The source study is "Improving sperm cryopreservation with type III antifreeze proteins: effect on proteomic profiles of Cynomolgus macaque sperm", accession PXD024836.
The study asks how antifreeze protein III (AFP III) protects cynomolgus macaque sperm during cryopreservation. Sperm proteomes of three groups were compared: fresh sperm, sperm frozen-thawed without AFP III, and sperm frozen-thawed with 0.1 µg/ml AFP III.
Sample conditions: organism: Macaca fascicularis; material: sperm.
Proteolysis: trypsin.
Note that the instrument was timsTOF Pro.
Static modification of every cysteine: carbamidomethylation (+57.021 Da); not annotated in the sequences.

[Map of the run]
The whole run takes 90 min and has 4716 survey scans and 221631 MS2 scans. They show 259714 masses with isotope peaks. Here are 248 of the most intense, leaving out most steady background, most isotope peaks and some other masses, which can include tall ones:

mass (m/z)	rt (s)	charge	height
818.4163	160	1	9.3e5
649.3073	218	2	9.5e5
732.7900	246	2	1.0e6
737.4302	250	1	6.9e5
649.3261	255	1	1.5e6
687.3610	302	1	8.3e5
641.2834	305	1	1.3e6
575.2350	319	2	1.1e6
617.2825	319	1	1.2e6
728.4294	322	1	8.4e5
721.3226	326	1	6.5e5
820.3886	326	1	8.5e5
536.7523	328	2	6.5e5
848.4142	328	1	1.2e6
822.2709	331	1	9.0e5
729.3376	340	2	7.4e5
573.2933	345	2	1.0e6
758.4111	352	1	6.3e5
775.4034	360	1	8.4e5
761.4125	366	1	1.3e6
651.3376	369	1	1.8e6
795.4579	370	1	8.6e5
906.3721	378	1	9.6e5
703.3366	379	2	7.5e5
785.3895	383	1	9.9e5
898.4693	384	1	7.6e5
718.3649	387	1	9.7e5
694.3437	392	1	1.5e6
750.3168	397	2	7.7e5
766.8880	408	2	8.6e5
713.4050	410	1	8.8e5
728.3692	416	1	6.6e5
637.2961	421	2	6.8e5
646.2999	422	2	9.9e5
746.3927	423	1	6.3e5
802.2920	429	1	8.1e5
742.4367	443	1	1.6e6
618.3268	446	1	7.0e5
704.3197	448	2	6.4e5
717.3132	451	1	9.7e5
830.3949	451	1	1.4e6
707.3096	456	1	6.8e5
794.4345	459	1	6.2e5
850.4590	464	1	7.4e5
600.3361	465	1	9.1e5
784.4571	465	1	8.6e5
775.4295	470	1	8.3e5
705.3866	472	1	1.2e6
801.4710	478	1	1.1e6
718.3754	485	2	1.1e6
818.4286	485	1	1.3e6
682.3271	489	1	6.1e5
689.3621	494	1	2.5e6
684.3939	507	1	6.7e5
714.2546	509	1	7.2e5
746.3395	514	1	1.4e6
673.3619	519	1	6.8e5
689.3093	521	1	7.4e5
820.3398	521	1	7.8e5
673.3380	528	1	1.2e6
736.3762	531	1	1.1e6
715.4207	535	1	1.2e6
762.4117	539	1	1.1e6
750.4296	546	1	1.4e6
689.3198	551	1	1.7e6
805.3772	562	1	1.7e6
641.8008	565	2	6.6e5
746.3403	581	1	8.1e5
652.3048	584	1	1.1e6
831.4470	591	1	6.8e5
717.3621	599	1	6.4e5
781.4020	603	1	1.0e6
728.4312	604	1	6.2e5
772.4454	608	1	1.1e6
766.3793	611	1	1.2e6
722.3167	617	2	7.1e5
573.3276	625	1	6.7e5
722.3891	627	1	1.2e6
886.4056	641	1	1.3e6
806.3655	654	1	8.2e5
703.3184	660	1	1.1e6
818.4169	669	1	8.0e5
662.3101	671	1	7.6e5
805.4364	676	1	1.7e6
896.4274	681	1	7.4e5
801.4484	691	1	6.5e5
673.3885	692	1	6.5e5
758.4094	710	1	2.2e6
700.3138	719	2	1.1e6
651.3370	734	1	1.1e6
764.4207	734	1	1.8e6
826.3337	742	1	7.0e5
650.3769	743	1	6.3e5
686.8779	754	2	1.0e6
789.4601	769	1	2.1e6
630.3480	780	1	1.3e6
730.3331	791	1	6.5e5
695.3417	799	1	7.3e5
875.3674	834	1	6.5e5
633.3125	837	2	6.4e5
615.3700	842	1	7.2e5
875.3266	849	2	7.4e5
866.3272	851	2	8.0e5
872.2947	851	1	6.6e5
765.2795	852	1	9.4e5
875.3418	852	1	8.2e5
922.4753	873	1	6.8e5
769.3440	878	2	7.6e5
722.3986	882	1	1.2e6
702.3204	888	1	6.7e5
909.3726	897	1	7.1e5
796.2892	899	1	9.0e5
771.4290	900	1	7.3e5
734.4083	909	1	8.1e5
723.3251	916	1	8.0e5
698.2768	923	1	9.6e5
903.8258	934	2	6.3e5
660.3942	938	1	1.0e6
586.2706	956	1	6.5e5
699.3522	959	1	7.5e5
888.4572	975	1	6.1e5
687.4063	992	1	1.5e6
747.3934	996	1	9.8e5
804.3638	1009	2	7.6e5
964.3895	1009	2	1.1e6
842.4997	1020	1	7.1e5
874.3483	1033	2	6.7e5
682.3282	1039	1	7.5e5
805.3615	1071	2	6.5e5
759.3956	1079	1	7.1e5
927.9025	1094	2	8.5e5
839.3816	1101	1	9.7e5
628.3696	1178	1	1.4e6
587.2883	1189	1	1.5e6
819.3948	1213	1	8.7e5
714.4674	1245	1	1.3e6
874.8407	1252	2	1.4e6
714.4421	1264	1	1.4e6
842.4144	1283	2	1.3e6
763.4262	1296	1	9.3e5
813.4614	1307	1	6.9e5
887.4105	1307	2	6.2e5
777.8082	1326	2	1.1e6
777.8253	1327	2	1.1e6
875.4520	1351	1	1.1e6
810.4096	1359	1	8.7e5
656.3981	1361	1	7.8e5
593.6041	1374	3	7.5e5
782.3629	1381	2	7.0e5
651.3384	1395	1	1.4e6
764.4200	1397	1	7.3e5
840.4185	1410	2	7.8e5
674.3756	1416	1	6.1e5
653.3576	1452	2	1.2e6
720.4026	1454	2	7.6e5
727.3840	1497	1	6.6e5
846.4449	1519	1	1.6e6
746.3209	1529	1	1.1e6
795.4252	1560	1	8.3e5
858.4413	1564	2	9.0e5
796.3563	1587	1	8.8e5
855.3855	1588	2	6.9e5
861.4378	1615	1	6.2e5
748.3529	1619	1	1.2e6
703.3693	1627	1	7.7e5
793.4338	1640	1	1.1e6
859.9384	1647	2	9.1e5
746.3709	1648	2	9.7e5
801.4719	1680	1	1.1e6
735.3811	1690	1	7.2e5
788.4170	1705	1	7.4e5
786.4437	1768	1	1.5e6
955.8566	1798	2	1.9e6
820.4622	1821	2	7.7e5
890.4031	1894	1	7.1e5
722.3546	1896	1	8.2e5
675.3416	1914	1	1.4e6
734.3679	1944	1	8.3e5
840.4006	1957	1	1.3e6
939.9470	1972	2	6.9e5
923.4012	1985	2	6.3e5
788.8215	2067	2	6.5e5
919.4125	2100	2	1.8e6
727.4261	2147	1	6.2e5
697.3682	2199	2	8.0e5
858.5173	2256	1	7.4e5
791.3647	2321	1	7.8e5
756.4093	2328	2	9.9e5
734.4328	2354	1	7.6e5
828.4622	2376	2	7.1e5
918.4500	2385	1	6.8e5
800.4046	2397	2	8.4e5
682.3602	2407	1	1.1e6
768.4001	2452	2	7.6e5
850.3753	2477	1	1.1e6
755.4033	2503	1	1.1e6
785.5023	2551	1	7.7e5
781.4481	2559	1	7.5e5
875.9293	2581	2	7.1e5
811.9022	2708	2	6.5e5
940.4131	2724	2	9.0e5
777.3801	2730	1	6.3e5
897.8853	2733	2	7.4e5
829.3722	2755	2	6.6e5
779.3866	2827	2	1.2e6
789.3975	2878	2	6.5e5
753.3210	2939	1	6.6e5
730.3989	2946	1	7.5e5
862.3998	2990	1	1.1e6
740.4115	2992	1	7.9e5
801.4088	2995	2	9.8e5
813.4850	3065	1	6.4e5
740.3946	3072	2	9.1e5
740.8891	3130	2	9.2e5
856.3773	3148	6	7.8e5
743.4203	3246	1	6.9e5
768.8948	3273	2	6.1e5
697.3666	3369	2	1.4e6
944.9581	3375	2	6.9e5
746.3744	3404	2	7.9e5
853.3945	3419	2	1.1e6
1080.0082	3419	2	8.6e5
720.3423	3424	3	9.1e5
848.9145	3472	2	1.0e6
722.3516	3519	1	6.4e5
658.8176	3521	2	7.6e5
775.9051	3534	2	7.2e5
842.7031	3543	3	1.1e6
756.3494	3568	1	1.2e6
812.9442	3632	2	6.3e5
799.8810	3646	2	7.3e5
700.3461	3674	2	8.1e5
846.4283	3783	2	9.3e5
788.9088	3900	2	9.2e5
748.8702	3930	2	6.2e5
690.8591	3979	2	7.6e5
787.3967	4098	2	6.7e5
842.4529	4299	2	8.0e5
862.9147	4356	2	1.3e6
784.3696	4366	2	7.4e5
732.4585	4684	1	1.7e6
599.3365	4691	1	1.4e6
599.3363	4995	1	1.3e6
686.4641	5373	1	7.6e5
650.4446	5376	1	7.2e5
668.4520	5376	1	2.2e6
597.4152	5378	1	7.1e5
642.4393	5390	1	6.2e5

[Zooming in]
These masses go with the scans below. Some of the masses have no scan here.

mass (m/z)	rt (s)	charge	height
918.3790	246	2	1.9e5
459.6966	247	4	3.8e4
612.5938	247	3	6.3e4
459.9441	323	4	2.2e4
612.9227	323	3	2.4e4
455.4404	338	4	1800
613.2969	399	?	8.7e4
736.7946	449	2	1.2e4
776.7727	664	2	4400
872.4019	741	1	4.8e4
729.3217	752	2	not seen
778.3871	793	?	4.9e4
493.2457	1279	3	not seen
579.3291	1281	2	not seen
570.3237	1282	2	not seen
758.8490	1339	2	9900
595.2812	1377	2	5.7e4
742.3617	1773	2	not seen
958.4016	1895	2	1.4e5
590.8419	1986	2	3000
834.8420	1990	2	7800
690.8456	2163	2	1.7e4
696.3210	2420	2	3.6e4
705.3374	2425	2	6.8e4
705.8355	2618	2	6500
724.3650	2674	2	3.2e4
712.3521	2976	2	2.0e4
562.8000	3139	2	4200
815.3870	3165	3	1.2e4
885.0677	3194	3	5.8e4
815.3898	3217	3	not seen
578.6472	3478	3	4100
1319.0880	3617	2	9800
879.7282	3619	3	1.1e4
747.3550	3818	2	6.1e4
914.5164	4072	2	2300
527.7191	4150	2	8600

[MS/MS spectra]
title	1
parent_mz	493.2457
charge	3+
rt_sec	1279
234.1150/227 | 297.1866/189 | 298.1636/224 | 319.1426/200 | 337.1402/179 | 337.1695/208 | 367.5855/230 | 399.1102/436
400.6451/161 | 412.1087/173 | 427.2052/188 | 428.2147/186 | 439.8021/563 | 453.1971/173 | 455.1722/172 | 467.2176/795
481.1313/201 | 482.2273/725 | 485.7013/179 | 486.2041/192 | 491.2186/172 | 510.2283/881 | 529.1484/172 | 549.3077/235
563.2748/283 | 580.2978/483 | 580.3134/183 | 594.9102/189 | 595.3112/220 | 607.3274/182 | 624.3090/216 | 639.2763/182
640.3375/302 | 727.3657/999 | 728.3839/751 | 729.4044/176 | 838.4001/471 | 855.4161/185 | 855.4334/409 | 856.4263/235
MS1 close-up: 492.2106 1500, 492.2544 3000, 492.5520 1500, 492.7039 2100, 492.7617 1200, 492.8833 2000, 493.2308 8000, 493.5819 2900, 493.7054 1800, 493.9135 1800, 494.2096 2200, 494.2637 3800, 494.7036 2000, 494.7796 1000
Best candidate: DKEHIQFLYER
Conf.: very strong
Interpreted peaks:
- 467.2176: y3
- 234.1150: y3^2
- 580.3134: y4
- 727.3657: y5
- 855.4334: y6
- 428.2147: y6^2
- 510.2283: b4
- 563.2748: y4-17
- 838.4001: y6-17

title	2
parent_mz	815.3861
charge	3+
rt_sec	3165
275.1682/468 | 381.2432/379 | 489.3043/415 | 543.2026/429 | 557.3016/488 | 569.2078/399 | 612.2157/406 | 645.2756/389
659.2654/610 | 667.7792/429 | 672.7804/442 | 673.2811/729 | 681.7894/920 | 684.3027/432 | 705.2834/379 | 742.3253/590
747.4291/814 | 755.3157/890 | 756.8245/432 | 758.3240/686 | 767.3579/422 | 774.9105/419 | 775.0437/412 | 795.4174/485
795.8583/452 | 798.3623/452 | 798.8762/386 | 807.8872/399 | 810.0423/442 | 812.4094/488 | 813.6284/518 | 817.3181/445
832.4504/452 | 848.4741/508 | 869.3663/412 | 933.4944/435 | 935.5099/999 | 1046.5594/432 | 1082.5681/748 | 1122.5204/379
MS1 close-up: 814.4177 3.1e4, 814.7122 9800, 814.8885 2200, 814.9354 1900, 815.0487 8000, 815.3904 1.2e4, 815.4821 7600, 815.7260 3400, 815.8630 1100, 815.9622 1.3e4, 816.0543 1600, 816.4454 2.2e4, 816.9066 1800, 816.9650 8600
Best candidate: GEMM(+15.99)DLQHGSLFFSTSK(+43.01)ITAGK
Conf.: very weak
Lower-ranked matches: GEM(+15.99)MDLQHGSLFFSTSK(+43.01)ITAGK (very weak)
Interpreted peaks for the leading candidate:
- 275.1682: y3
- 489.3043: y5
- 747.4291: y7
- 848.4741: y8
- 935.5099: y9
- 1082.5681: y10
- 812.4094: y15^2
- 681.7894: b12^2
- 755.3157: b13^2
- 543.2026: b10-17^2
- 672.7804: b12-18^2
- 673.2811: b12-17^2

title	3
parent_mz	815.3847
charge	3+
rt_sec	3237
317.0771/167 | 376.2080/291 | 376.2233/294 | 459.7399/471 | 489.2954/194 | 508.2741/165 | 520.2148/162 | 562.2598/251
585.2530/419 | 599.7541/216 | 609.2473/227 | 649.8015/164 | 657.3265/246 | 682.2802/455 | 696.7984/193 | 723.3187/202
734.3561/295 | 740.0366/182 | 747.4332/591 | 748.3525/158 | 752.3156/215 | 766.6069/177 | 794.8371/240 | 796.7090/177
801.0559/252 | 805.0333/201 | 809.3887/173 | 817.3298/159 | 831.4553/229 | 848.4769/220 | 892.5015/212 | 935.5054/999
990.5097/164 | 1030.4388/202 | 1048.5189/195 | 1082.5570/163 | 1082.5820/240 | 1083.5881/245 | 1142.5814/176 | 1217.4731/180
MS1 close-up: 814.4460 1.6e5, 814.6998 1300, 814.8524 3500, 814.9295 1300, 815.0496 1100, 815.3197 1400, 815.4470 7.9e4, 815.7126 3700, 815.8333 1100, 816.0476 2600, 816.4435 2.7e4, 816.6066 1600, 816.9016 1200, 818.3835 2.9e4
Best candidate: GEMM(+15.99)DLQHGSLFFSTSK(+43.01)ITAGK
Conf.: very weak
Lower-ranked matches: GEM(+15.99)MDLQHGSLFFSTSK(+43.01)ITAGK (very weak)
Interpreted peaks for the leading candidate:
- 376.2233: y4
- 489.2954: y5
- 747.4332: y7
- 848.4769: y8
- 935.5054: y9
- 1082.5820: y10
- 990.5097: y18^2
- 831.4553: y8-17
- 459.7399: y9-17^2
- 599.7541: b11-17^2
- 809.3887: precursor-18^3
- 1083.5881: y10 isotope

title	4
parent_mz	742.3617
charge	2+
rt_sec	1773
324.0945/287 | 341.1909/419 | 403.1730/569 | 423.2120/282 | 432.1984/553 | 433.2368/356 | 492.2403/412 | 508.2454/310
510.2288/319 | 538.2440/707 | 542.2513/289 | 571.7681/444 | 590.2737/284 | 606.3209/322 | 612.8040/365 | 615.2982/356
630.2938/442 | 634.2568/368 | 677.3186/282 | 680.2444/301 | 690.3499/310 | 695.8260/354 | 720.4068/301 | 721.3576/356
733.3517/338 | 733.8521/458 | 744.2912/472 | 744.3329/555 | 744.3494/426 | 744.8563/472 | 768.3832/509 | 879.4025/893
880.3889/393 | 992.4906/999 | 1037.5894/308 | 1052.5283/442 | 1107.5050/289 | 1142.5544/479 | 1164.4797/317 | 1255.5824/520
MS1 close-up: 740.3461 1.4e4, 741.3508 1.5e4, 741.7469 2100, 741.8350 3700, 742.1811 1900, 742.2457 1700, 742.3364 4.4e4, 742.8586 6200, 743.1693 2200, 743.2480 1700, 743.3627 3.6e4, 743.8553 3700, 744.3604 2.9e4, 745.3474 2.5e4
Best candidate: KTFDLYANVRPC
Conf.: moderate
Interpreted peaks:
- 432.1984: y3
- 879.4025: y7
- 992.4906: y8
- 1107.5050: y9
- 492.2403: b4
- 768.3832: b6
- 1052.5283: b9
- 733.3517: precursor-18^2
- 733.8521: precursor-17^2

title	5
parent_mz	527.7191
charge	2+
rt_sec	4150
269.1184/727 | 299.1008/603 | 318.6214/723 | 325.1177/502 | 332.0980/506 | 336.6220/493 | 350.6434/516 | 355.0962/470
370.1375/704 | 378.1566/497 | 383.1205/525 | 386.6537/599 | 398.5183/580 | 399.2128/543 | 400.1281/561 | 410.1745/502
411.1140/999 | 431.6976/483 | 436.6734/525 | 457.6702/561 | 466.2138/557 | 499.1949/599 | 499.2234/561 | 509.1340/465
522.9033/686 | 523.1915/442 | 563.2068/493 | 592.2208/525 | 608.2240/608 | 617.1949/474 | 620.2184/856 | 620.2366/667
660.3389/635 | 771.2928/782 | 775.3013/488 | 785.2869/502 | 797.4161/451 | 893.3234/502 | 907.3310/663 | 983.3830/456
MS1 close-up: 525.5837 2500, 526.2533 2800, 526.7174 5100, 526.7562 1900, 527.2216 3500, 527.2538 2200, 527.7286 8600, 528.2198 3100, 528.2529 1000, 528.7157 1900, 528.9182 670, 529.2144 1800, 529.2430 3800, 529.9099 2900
Best candidate: unknown

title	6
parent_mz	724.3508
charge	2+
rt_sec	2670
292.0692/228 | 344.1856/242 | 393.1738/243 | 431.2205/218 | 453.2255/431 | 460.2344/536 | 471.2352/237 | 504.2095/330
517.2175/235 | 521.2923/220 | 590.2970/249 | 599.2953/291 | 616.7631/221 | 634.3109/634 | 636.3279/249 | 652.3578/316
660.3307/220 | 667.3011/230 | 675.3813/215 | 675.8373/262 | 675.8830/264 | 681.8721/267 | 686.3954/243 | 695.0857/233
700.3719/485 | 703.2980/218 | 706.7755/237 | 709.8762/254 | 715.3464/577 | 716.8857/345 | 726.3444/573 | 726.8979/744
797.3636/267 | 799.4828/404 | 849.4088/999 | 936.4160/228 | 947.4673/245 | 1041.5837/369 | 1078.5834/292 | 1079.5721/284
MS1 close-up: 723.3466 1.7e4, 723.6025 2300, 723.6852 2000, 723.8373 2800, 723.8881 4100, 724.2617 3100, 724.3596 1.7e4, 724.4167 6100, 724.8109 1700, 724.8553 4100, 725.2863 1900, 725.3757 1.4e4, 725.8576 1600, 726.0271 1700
Best candidate: QLDLESQLQDMK
Conf.: strong
Interpreted peaks:
- 393.1738: y3
- 634.3109: y5
- 849.4088: y7
- 660.3307: y11^2
- 599.2953: b5
- 504.2095: y4-17
- 453.2255: b4-17
- 797.3636: b7-17
- 715.3464: precursor-18^2
- 471.2352: int LDLE

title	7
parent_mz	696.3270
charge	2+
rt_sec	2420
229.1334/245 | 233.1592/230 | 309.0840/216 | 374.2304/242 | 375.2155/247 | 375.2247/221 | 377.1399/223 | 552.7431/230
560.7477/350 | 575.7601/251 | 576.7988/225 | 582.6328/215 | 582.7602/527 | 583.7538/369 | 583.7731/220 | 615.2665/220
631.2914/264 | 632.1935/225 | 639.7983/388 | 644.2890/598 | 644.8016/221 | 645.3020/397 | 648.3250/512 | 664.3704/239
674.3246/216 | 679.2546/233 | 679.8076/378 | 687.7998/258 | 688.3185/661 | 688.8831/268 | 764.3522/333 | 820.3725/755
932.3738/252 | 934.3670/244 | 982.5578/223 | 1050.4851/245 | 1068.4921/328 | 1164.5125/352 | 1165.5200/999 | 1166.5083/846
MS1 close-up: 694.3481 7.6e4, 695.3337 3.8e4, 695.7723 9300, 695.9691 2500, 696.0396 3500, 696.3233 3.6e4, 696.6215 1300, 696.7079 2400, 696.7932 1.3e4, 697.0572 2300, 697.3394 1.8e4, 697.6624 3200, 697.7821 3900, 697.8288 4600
Best candidate: NLNT(-18.01)FGDSWEVK
Conf.: very weak
Interpreted peaks:
- 375.2155: y3
- 648.3250: y5
- 820.3725: y7
- 1050.4851: y9
- 1164.5125: y10
- 582.7602: y10^2
- 631.2914: y5-17

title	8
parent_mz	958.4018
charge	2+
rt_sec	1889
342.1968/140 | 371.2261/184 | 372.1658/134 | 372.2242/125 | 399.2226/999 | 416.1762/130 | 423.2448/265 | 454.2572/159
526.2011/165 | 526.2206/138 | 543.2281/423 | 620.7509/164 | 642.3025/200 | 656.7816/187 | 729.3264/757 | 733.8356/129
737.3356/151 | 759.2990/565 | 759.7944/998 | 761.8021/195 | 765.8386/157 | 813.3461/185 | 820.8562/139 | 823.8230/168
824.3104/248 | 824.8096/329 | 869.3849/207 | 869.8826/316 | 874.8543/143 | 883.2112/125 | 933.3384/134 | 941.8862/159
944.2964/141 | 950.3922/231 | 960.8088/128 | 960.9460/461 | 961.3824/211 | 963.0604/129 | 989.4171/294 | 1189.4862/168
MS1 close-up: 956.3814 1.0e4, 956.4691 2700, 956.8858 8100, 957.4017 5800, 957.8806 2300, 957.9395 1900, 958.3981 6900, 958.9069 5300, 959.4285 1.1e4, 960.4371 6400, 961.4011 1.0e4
Best candidate: LGVEPSDDDCVSVQHVC
Conf.: strong
Interpreted peaks:
- 543.2281: y4
- 642.3025: y5
- 729.3264: y6
- 759.2990: y13^2
- 823.8230: y14^2
- 399.2226: b4
- 813.3461: b8
- 869.3849: b16^2
- 526.2011: y4-17
- 371.2261: a4
- 759.7944: y13^2 isotope
- 869.8826: b16^2 isotope

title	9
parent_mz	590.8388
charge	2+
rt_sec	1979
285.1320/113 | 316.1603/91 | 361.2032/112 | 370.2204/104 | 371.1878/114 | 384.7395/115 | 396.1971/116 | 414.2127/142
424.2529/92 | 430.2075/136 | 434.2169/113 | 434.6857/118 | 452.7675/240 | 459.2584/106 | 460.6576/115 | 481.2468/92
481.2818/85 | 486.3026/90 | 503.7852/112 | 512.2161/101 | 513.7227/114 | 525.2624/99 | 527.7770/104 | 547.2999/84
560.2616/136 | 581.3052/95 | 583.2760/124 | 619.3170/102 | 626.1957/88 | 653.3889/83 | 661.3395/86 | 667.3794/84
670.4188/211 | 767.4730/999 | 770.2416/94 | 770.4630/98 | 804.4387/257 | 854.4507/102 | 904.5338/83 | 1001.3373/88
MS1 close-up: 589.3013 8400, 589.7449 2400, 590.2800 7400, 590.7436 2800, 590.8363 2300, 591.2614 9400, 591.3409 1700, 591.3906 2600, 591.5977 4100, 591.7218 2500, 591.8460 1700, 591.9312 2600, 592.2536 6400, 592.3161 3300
Best candidate: LYHPALPTLR
Conf.: very strong
Interpreted peaks:
- 486.3026: y4
- 670.4188: y6
- 767.4730: y7
- 904.5338: y8
- 452.7675: y8^2
- 414.2127: b3
- 503.7852: b9^2
- 653.3889: y6-17
- 396.1971: b3-18

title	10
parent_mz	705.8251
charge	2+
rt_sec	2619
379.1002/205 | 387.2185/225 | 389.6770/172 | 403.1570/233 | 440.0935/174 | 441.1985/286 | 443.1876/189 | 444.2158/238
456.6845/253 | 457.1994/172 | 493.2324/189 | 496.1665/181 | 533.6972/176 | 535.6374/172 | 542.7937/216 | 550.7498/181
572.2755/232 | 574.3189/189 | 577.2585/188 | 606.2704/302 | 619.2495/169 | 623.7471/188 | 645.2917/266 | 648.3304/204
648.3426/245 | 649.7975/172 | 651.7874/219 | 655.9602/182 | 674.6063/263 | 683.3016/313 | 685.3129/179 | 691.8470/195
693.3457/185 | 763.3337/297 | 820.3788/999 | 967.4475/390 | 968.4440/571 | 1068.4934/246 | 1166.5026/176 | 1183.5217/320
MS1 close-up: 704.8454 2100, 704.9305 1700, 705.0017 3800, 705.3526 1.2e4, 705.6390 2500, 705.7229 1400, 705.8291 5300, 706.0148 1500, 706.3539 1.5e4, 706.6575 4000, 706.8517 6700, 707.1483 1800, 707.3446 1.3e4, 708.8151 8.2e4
Best candidate: NLN(+0.98)TFGDSWEVK
Conf.: strong
Lower-ranked matches: N(+0.98)LNTFGDSWEVK (very weak)
Interpreted peaks for the leading candidate:
- 648.3304: y5
- 820.3788: y7
- 967.4475: y8
- 1068.4934: y9
- 1183.5217: y10
- 1166.5026: y10-17
- 403.1570: int SWE

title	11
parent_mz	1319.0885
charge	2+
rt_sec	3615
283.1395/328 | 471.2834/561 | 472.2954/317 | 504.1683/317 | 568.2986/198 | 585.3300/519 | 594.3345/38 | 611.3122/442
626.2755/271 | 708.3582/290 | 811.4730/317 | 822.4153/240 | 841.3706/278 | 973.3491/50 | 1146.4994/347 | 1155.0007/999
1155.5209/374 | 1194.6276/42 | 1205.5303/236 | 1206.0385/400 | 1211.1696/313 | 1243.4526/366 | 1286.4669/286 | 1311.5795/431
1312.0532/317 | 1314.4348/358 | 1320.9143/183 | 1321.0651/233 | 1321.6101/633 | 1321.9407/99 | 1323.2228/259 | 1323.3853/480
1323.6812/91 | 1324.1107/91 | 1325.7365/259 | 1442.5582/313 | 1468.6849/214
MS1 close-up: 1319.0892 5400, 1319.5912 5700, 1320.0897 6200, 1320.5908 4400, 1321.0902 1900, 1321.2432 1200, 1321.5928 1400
Best candidate: NLTPNAPNMCGMYCSDLLNPNLK
Conf.: strong
Interpreted peaks:
- 471.2834: y4
- 585.3300: y5
- 1155.0007: y20^2
- 1205.5303: y21^2
- 611.3122: b6
- 708.3582: b7
- 822.4153: b8
- 568.2986: y5-17
- 1146.4994: y20-17^2
- 283.1395: int PNA
- 1206.0385: y21^2 isotope

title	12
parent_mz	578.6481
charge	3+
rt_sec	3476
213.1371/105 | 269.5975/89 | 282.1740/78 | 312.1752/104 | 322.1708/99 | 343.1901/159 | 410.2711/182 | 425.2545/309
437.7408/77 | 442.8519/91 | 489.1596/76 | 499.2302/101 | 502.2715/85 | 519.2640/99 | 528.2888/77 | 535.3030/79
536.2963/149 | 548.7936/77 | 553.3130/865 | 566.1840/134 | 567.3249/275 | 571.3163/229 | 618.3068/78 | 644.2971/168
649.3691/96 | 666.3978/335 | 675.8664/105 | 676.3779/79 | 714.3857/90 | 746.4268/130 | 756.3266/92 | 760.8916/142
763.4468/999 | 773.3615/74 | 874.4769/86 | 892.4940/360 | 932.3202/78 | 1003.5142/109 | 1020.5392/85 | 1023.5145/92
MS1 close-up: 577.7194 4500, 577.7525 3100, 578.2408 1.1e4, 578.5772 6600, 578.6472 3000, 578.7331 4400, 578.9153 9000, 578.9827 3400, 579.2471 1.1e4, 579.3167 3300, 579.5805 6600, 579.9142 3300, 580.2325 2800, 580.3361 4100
Best candidate: VVWT(-18.01)VFQEPIQLHR
Conf.: moderate
Interpreted peaks:
- 312.1752: y2
- 425.2545: y3
- 213.1371: y3^2
- 553.3130: y4
- 666.3978: y5
- 763.4468: y6
- 892.4940: y7
- 1020.5392: y8
- 567.3249: b5
- 714.3857: b6
- 535.3030: y4-18
- 536.2963: y4-17
- 649.3691: y5-17
- 746.4268: y6-17
- 874.4769: y7-18
- 437.7408: y7-18^2
- 1003.5142: y8-17
- 502.2715: y8-17^2

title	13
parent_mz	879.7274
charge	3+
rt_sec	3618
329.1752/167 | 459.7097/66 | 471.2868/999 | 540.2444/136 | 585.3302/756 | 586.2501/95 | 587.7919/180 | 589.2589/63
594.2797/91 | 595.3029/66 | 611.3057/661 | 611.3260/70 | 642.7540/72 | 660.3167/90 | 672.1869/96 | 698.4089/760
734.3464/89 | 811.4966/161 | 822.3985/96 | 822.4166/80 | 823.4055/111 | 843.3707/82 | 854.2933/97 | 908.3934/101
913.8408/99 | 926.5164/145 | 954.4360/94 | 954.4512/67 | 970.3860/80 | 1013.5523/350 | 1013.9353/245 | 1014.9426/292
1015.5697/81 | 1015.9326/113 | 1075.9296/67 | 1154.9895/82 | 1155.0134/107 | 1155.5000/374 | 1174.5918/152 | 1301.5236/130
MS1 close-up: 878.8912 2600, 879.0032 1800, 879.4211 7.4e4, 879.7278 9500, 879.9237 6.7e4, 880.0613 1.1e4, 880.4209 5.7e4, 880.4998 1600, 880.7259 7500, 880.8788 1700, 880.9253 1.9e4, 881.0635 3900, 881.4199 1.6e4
The same neutral mass as scan 11, in a different charge state and at about the same time. Recurring here: scan 11's b6, b8, y4, y5 and y20^2.
Best candidate: NLTPNAPNMCGMYCSDLLNPNLK
Conf.: very strong
Interpreted peaks:
- 471.2868: y4
- 585.3302: y5
- 698.4089: y6
- 811.4966: y7
- 926.5164: y8
- 1013.5523: y9
- 734.3464: y12^2
- 908.3934: y15^2
- 1013.9353: y17^2
- 1155.0134: y20^2
- 329.1752: b3
- 611.3057: b6
- 822.4166: b8
- 1301.5236: b12
- 660.3167: y11-17^2
- 594.2797: b6-17

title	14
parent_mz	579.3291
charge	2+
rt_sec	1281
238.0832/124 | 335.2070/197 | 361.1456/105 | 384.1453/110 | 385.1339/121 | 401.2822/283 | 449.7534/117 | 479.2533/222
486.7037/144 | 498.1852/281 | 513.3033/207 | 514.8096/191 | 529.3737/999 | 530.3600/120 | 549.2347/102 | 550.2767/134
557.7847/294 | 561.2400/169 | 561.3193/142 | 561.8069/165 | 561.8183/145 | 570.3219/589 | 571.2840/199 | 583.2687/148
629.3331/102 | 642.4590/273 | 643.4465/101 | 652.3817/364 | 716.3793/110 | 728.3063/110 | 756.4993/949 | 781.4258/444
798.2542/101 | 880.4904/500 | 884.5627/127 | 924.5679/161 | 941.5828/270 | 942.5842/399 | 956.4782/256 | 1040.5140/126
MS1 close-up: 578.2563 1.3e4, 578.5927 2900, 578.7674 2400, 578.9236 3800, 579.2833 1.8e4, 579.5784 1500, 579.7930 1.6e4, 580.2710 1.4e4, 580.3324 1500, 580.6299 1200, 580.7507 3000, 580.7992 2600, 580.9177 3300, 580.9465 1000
Best candidate: ESGQNIKILR
Conf.: very strong
Interpreted peaks:
- 401.2822: y3
- 529.3737: y4
- 642.4590: y5
- 756.4993: y6
- 884.5627: y7
- 941.5828: y8
- 514.8096: y9^2
- 384.1453: b4-18
- 385.1339: b4-17
- 498.1852: b5-18
- 570.3219: precursor-18^2

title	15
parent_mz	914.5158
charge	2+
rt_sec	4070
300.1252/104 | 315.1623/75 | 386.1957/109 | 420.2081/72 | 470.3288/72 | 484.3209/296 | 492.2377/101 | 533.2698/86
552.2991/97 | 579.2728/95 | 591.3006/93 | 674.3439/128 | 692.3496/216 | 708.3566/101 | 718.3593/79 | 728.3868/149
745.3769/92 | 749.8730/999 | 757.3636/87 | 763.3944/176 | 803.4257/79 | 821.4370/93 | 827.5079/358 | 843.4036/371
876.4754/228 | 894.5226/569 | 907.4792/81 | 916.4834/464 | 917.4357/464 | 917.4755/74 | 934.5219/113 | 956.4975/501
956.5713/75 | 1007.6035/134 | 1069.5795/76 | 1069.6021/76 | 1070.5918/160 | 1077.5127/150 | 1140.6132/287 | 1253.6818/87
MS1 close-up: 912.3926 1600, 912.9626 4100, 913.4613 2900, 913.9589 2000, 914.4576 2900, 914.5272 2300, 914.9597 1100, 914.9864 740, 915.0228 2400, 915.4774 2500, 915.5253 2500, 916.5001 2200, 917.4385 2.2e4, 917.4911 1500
Best candidate: YTTLTQILPPTEPLLK
Conf.: moderate
Interpreted peaks:
- 470.3288: y4
- 894.5226: y8
- 1007.6035: y9
- 708.3566: b6
- 821.4370: b7
- 934.5219: b8
- 803.4257: b7-18
- 917.4755: b8-17

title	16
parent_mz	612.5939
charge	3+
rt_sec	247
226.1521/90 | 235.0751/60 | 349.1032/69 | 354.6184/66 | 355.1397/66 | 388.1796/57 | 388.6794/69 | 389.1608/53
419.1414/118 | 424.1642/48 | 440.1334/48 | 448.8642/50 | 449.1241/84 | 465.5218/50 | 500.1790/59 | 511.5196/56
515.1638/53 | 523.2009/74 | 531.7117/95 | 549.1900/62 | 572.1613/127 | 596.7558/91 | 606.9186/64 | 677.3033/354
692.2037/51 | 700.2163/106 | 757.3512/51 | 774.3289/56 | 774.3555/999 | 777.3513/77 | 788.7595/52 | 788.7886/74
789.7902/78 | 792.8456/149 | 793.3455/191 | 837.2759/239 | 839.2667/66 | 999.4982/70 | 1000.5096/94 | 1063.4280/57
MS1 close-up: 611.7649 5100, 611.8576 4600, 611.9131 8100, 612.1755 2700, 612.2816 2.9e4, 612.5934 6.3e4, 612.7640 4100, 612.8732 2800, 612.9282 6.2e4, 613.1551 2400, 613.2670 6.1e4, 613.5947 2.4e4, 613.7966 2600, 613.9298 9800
Best candidate: HNHCCQPKPPCCIK
Conf.: strong
Interpreted peaks:
- 677.3033: y5
- 774.3555: y6
- 999.4982: y8
- 792.8456: y12^2
- 389.1608: b3
- 549.1900: b4
- 837.2759: b6
- 419.1414: b6^2
- 531.7117: b8^2
- 788.7886: b12^2
- 235.0751: b2-17
- 692.2037: b5-17
- 523.2009: b8-17^2
- 606.9186: precursor-17^3
- 226.1521: int PK
- 355.1397: int PPC
- 449.1241: int CCQ
- 515.1638: int PPCC
- 572.1613: int NHCC
- 793.3455: y12^2 isotope

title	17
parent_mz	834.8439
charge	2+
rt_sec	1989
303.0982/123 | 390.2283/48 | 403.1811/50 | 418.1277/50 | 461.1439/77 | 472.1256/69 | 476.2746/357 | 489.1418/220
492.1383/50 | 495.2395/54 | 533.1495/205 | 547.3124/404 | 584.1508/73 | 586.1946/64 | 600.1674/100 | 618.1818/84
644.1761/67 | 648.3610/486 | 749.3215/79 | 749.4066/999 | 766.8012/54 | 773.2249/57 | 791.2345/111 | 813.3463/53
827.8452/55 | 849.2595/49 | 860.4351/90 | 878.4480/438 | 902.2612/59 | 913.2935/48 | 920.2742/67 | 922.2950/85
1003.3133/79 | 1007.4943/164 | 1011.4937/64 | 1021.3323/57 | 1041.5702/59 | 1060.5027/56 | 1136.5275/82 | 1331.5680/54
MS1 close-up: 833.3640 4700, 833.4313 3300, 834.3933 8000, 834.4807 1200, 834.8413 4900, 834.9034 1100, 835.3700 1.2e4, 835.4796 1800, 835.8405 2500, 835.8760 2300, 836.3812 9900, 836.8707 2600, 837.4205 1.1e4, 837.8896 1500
Best candidate: (+42.01)-MEDDEEETTASTLR
Conf.: very strong
Interpreted peaks:
- 476.2746: y4
- 547.3124: y5
- 648.3610: y6
- 749.4066: y7
- 878.4480: y8
- 1007.4943: y9
- 1136.5275: y10
- 303.0982: b2
- 418.1277: b3
- 533.1495: b4
- 791.2345: b6
- 920.2742: b7
- 1021.3323: b8
- 860.4351: y8-18
- 495.2395: y9-18^2
- 644.1761: b5-18
- 773.2249: b6-18
- 902.2612: b7-18
- 1003.3133: b8-18
- 403.1811: int ETTA
- 489.1418: int EDDE

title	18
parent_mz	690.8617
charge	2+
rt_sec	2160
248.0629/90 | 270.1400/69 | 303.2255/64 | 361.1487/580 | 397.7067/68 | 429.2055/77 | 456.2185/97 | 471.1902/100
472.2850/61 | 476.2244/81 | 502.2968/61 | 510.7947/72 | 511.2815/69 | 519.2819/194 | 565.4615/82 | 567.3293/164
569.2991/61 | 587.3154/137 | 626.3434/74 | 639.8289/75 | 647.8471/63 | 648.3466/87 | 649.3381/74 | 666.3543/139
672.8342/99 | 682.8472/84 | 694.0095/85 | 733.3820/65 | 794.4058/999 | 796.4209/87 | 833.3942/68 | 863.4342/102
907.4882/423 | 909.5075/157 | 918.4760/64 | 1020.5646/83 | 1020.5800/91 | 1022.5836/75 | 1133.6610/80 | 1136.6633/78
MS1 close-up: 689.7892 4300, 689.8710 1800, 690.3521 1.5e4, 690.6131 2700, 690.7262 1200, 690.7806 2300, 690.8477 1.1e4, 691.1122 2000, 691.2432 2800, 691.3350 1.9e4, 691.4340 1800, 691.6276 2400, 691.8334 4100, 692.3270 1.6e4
Best candidate: SCLLLQFTDKR
Conf.: very strong
Interpreted peaks:
- 519.2819: y4
- 666.3543: y5
- 794.4058: y6
- 397.7067: y6^2
- 907.4882: y7
- 1020.5800: y8
- 510.7947: y8^2
- 1133.6610: y9
- 567.3293: y9^2
- 248.0629: b2
- 361.1487: b3
- 587.3154: b5
- 648.3466: y5-18
- 456.2185: b4-18
- 569.2991: b5-18
- 502.2968: int LLQF

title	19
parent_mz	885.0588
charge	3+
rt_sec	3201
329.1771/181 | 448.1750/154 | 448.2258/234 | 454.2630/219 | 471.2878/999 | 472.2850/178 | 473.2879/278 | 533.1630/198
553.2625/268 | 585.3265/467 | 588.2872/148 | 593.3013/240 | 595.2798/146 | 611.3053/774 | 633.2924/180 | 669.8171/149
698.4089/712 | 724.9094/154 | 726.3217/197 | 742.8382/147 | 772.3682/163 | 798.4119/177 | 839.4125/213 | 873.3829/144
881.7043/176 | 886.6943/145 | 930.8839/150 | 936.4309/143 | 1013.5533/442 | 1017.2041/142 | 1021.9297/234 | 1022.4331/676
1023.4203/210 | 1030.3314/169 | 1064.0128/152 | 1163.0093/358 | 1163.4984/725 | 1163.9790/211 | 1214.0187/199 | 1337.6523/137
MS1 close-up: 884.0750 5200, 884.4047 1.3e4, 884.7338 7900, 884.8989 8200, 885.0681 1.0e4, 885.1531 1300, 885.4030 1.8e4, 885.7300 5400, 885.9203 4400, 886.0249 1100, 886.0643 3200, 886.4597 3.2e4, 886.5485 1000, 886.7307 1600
Compared with scan 11, the neutral mass is about 15.99 Da heavier. The peaks in common include that scan's b6, y4 and y5.
Best candidate: NLTPNAPNMCGM(+15.99)YCSDLLNPNLK
Conf.: weak
Lower-ranked matches: NLTPNAPNM(+15.99)CGMYCSDLLNPNLK (very weak)
Interpreted peaks for the leading candidate:
- 471.2878: y4
- 585.3265: y5
- 698.4089: y6
- 1013.5533: y9
- 1021.9297: y17^2
- 329.1771: b3
- 611.3053: b6
- 454.2630: y4-17
- 593.3013: b6-18

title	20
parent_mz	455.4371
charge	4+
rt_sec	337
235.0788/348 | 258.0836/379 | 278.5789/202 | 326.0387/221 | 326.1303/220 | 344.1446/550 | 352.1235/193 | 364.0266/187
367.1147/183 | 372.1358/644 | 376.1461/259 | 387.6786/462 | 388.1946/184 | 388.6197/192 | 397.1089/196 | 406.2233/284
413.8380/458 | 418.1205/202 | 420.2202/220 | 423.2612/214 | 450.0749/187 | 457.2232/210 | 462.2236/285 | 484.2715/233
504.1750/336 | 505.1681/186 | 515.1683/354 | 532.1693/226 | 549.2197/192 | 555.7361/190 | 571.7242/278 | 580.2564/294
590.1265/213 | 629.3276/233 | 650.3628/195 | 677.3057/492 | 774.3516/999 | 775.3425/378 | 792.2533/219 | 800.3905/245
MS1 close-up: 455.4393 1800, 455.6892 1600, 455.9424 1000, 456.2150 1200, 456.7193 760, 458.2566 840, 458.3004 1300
Best candidate: HN(-17.03)HCCQPKPPCCIK
Conf.: weak
Interpreted peaks:
- 420.2202: y3
- 580.2564: y4
- 677.3057: y5
- 774.3516: y6
- 387.6786: y6^2
- 235.0788: b2
- 372.1358: b3
- 532.1693: b4
- 571.7242: b9^2
- 413.8380: b10^3
- 344.1446: a3
- 515.1683: int PPCC

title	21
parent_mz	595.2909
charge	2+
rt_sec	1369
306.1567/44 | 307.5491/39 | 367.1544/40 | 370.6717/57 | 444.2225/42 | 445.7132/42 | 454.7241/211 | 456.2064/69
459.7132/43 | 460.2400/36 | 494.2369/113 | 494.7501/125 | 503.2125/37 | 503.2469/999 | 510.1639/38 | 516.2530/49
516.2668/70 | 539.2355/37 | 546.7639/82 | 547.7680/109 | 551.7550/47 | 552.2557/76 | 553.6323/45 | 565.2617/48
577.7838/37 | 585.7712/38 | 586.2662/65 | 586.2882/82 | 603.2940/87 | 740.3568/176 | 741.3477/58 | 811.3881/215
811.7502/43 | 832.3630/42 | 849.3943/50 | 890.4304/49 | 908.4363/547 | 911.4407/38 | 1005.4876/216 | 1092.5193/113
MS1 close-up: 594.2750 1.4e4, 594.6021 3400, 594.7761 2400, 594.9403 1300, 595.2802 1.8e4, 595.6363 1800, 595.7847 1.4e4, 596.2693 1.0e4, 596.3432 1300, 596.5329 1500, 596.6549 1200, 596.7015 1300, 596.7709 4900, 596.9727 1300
Best candidate: PSPPAHSGFHR
Conf.: very strong
Interpreted peaks:
- 516.2668: y4
- 603.2940: y5
- 740.3568: y6
- 811.3881: y7
- 908.4363: y8
- 454.7241: y8^2
- 1005.4876: y9
- 503.2469: y9^2
- 1092.5193: y10
- 546.7639: y10^2
- 586.2662: y5-17
- 890.4304: y8-18
- 445.7132: y8-18^2
- 494.2369: y9-18^2
- 586.2882: precursor-18^2

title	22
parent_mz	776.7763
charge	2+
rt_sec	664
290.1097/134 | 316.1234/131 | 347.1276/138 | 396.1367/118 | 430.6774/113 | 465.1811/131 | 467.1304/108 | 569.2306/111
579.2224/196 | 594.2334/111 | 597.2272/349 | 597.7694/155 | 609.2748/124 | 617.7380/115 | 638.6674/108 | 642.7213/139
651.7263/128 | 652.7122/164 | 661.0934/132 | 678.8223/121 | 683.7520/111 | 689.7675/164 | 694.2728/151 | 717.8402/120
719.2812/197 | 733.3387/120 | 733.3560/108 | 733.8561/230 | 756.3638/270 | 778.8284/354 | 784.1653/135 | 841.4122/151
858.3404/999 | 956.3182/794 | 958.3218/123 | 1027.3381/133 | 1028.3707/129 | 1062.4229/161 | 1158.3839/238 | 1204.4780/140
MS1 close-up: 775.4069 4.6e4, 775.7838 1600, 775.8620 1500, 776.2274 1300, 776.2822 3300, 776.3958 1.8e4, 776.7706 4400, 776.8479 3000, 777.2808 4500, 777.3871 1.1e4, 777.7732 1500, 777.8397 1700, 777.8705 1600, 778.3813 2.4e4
Best candidate: SYGSMAPS(+79.97)NENCR
Conf.: weak
Interpreted peaks:
- 956.3182: y7
- 1158.3839: y9
- 651.7263: y11^2
- 597.2272: b6
- 694.2728: b7
- 858.3404: y7-98
- 1204.4780: y11-98
- 642.7213: y11-18^2
- 290.1097: b3-18
- 579.2224: b6-18
- 569.2306: a6
- 467.1304: int MAPS(+79.97)

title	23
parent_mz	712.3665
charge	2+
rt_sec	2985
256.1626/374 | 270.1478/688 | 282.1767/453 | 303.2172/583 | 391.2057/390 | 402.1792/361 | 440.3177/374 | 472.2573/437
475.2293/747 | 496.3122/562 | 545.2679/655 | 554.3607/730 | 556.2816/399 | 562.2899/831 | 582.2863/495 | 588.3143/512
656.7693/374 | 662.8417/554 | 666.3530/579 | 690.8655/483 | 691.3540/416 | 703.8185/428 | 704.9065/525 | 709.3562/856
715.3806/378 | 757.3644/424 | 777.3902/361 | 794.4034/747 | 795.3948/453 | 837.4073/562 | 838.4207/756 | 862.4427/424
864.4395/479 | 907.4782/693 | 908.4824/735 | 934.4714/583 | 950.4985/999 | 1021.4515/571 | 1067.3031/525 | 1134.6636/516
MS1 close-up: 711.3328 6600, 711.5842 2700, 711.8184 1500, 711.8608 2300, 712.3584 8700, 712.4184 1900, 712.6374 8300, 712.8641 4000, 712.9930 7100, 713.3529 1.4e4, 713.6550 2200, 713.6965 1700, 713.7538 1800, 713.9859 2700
Best candidate: SCLLLQFTDK(+43.01)R
Conf.: weak
Interpreted peaks:
- 562.2899: y4
- 709.3562: y5
- 837.4073: y6
- 950.4985: y7
- 715.3806: b6
- 862.4427: b7
- 545.2679: y4-17

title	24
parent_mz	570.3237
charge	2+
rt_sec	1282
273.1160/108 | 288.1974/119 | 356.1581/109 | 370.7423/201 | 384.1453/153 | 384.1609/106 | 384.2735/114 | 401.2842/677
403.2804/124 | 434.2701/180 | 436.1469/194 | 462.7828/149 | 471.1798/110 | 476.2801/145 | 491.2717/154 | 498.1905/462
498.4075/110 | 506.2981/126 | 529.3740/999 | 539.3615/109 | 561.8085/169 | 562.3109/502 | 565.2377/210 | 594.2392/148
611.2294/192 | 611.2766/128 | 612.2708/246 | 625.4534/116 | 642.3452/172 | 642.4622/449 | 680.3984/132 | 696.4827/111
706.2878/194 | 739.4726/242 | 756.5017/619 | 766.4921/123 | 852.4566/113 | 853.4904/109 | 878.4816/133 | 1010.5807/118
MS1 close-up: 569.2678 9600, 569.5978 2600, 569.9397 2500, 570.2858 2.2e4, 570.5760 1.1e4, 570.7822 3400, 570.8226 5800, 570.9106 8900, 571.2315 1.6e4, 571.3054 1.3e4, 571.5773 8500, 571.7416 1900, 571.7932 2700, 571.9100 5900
Against scan 14, the neutral mass is about 18.01 Da lighter. Recurring here: scan 14's y3, y4, y5 and y6.
Best candidate: (-18.01)-ESGQNIKILR
Conf.: moderate
Interpreted peaks:
- 288.1974: y2
- 401.2842: y3
- 529.3740: y4
- 642.4622: y5
- 756.5017: y6
- 384.1453: b4
- 498.1905: b5
- 611.2766: b6
- 852.4566: b8
- 739.4726: y6-17
- 434.2701: y7-17^2
- 462.7828: y8-17^2
- 506.2981: y9-17^2
- 594.2392: b6-17
- 561.8085: precursor-17^2
- 273.1160: int SGQ

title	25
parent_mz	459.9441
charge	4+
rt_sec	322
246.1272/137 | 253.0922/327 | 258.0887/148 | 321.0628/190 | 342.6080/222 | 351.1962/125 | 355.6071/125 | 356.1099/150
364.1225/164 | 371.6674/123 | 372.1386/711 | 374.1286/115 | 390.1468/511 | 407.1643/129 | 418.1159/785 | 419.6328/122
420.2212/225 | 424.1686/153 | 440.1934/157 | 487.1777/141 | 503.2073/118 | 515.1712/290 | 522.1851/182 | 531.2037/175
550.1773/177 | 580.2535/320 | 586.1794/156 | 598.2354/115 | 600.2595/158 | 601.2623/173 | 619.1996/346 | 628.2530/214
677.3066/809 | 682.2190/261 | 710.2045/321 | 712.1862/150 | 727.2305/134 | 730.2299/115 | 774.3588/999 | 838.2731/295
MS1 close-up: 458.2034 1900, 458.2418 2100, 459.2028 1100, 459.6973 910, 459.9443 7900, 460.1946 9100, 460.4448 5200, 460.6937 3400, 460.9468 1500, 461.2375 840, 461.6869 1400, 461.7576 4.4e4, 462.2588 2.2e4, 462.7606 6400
Relative to scan 16, this peptide measures about 0.99 Da heavier. The peaks in common include that scan's y5 and y6. Moved by the same mass, divided by the ion's charge: that scan's b3 to 390.1468, b4 to 550.1773, b6 to 838.2731, b6^2 to 419.6328.
Best candidate: HN(+0.98)HCCQPKPPCCIK
Conf.: very strong
Interpreted peaks:
- 420.2212: y3
- 580.2535: y4
- 677.3066: y5
- 774.3588: y6
- 253.0922: b2
- 390.1468: b3
- 550.1773: b4
- 710.2045: b5
- 355.6071: b5^2
- 838.2731: b6
- 419.6328: b6^2
- 372.1386: b3-18
- 522.1851: a4
- 258.0887: int PC
- 321.0628: int CC
- 418.1159: int PCC
- 515.1712: int PPCC
- 531.2037: int PCCI
- 586.1794: int HCCQ
- 628.2530: int PPCCI

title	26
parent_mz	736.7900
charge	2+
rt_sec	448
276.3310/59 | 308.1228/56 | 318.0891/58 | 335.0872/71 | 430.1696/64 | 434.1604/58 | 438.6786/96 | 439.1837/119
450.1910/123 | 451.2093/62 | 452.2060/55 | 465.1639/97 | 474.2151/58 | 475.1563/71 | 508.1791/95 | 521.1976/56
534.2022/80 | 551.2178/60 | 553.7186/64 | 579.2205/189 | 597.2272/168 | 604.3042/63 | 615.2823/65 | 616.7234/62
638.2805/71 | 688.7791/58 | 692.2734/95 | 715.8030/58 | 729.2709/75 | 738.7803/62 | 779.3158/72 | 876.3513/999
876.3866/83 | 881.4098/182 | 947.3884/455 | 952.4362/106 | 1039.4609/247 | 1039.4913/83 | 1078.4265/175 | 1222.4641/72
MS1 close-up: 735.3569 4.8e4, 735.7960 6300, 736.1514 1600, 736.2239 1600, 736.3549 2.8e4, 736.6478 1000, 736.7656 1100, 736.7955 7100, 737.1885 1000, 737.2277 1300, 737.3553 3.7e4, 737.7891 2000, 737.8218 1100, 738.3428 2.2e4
Best candidate: SYGSMAPSNENCR
Conf.: very strong
Interpreted peaks:
- 692.2734: y5
- 876.3513: y7
- 438.6786: y7^2
- 947.3884: y8
- 1078.4265: y9
- 1222.4641: y11
- 308.1228: b3
- 597.2272: b6
- 430.1696: y7-17^2
- 508.1791: b5-18
- 579.2205: b6-18

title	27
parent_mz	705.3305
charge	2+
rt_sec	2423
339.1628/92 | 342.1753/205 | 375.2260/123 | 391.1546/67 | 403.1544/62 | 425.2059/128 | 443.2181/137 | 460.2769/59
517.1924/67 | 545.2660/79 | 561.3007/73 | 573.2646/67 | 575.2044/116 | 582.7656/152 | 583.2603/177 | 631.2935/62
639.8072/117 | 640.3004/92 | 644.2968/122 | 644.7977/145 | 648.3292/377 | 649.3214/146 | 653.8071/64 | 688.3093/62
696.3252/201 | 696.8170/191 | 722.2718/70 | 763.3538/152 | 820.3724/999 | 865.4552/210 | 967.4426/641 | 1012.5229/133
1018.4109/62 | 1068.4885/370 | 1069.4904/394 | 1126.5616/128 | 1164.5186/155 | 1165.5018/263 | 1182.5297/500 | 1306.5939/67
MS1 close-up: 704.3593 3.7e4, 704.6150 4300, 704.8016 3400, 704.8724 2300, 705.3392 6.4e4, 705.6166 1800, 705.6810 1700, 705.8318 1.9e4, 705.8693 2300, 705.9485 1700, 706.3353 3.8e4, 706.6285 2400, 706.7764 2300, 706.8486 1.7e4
Relative to scan 10, this peptide measures about 0.99 Da lighter. The peaks in common include that scan's y5, y7, y8 and y9. Shifted by that mass: that scan's y10 to 1182.5297.
Best candidate: NLNTFGDSWEVK
Conf.: very strong
Interpreted peaks:
- 375.2260: y3
- 561.3007: y4
- 648.3292: y5
- 763.3538: y6
- 820.3724: y7
- 967.4426: y8
- 1068.4885: y9
- 1182.5297: y10
- 342.1753: b3
- 443.2181: b4
- 631.2935: y5-17
- 1164.5186: y10-18
- 1165.5018: y10-17
- 582.7656: y10-18^2
- 583.2603: y10-17^2
- 639.8072: y11-17^2
- 425.2059: b4-18
- 573.2646: b5-17
- 1018.4109: b9-17
- 696.3252: precursor-18^2
- 696.8170: precursor-17^2
- 403.1544: int SWE
- 1069.4904: y9 isotope

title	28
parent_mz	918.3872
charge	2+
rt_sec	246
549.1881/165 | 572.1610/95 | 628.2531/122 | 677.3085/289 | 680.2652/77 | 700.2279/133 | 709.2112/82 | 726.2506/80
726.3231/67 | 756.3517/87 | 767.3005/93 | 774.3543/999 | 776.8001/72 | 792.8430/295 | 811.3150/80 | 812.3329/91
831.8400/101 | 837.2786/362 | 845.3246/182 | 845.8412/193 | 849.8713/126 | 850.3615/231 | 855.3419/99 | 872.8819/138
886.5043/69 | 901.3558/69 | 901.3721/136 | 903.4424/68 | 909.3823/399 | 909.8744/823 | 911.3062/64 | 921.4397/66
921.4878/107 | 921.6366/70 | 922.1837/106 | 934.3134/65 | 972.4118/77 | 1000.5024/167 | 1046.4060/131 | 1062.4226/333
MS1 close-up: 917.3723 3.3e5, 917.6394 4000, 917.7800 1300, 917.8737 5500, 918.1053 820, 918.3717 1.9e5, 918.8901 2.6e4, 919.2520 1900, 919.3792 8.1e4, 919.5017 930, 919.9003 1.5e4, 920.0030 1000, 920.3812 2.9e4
The same neutral mass as scan 16, at another charge and at about the same time. Recurring here: scan 16's b4, b6, y5, y6 and y12^2.
Best candidate: HNHCCQPKPPCCIK
Conf.: strong
Interpreted peaks:
- 677.3085: y5
- 774.3543: y6
- 792.8430: y12^2
- 849.8713: y13^2
- 549.1881: b4
- 709.2112: b5
- 837.2786: b6
- 934.3134: b7
- 1062.4226: b8
- 845.3246: b13^2
- 909.3823: precursor-18^2
- 909.8744: precursor-17^2
- 572.1610: int NHCC
- 628.2531: int PPCCI

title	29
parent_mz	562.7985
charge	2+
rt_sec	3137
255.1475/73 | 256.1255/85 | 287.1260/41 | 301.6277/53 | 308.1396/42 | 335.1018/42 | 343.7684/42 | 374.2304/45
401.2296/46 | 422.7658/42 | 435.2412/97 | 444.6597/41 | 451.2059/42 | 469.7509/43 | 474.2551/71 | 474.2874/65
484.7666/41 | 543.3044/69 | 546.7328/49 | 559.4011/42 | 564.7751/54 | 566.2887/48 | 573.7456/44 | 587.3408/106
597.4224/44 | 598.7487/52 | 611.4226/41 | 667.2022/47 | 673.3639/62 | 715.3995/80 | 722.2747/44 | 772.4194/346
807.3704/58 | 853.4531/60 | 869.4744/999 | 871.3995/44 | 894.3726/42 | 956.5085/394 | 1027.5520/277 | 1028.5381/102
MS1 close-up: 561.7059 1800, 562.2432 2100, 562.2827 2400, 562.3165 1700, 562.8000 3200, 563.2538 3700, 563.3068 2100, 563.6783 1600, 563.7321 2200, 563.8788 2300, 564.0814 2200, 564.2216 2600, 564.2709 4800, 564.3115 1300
Best candidate: PASPGQLTTPR
Conf.: very strong
Interpreted peaks:
- 474.2551: y4
- 587.3408: y5
- 715.3995: y6
- 772.4194: y7
- 869.4744: y8
- 435.2412: y8^2
- 956.5085: y9
- 1027.5520: y10
- 256.1255: b3
- 255.1475: y2-17
- 469.7509: y9-18^2

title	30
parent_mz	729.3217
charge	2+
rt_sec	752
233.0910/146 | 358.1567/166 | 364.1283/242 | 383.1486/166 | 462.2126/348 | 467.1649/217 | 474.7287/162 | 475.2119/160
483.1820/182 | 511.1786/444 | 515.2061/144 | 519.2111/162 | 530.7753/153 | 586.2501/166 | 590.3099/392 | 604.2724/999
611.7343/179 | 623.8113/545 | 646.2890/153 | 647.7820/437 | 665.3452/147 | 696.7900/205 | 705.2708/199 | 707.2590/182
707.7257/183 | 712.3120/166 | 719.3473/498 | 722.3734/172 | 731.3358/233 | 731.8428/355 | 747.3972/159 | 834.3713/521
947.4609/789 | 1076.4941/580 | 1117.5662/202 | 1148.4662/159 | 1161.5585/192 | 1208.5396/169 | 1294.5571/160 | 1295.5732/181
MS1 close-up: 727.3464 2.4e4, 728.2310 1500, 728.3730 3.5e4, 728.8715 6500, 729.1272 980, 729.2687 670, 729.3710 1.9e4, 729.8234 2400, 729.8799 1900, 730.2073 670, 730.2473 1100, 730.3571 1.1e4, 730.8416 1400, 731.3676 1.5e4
Best candidate: YSMELDEKDEAK
Conf.: very strong
Interpreted peaks:
- 462.2126: y4
- 590.3099: y5
- 719.3473: y6
- 834.3713: y7
- 947.4609: y8
- 1076.4941: y9
- 604.2724: y10^2
- 1294.5571: y11
- 647.7820: y11^2
- 511.1786: b4
- 233.0910: b2-18
- 364.1283: b3-18
- 483.1820: a4
- 358.1567: int ELD

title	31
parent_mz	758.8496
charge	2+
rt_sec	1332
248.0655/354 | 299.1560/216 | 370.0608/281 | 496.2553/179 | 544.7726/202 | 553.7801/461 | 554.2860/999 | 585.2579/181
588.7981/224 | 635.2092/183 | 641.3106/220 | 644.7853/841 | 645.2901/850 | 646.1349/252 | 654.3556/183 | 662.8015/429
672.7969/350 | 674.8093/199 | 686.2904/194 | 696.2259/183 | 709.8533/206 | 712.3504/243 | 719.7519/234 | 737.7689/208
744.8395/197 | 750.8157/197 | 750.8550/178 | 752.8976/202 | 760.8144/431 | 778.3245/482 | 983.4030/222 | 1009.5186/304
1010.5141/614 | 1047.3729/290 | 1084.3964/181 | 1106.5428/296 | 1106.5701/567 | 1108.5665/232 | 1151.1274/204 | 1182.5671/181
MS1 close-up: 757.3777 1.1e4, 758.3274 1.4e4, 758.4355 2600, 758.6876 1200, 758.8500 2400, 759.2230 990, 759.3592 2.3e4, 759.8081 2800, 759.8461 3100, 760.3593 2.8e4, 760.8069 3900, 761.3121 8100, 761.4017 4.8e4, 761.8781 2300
Best candidate: CSYPPSIAHGHYK
Conf.: moderate
Interpreted peaks:
- 641.3106: y5
- 712.3504: y6
- 1009.5186: y9
- 1106.5701: y10
- 553.7801: y10^2
- 248.0655: b2
- 496.2553: y9-18^2
- 544.7726: y10-18^2

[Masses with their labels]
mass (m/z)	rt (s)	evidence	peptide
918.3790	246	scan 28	HNHCCQPKPPCCIK
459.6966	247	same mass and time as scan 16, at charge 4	HNHCCQPKPPCCIK
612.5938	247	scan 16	HNHCCQPKPPCCIK
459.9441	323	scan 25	HN(+0.98)HCCQPKPPCCIK
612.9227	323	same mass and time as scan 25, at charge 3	HN(+0.98)HCCQPKPPCCIK
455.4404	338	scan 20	HN(-17.03)HCCQPKPPCCIK (only a guess)
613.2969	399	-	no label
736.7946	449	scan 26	SYGSMAPSNENCR
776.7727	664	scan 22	SYGSMAPS(+79.97)NENCR (uncertain)
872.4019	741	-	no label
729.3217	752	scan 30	YSMELDEKDEAK
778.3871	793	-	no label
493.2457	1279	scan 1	DKEHIQFLYER
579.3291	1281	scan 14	ESGQNIKILR
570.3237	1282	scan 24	(-18.01)-ESGQNIKILR (uncertain)
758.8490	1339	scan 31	CSYPPSIAHGHYK (uncertain)
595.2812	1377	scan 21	PSPPAHSGFHR
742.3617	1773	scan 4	KTFDLYANVRPC (uncertain)
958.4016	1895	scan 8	LGVEPSDDDCVSVQHVC
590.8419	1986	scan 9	LYHPALPTLR
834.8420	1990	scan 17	(+42.01)-MEDDEEETTASTLR
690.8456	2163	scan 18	SCLLLQFTDKR
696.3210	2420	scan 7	NLNT(-18.01)FGDSWEVK (only a guess)
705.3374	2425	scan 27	NLNTFGDSWEVK
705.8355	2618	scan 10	NLN(+0.98)TFGDSWEVK (site uncertain)
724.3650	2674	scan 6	QLDLESQLQDMK
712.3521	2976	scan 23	SCLLLQFTDK(+43.01)R (only a guess)
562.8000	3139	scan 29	PASPGQLTTPR
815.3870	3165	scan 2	GEMM(+15.99)DLQHGSLFFSTSK(+43.01)ITAGK (only a guess)
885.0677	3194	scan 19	NLTPNAPNMCGM(+15.99)YCSDLLNPNLK (site uncertain)
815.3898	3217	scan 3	GEMM(+15.99)DLQHGSLFFSTSK(+43.01)ITAGK (only a guess)
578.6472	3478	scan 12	VVWT(-18.01)VFQEPIQLHR (uncertain)
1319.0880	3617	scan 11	NLTPNAPNMCGMYCSDLLNPNLK
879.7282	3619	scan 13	NLTPNAPNMCGMYCSDLLNPNLK
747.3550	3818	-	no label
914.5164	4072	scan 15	YTTLTQILPPTEPLLK (uncertain)
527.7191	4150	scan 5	no label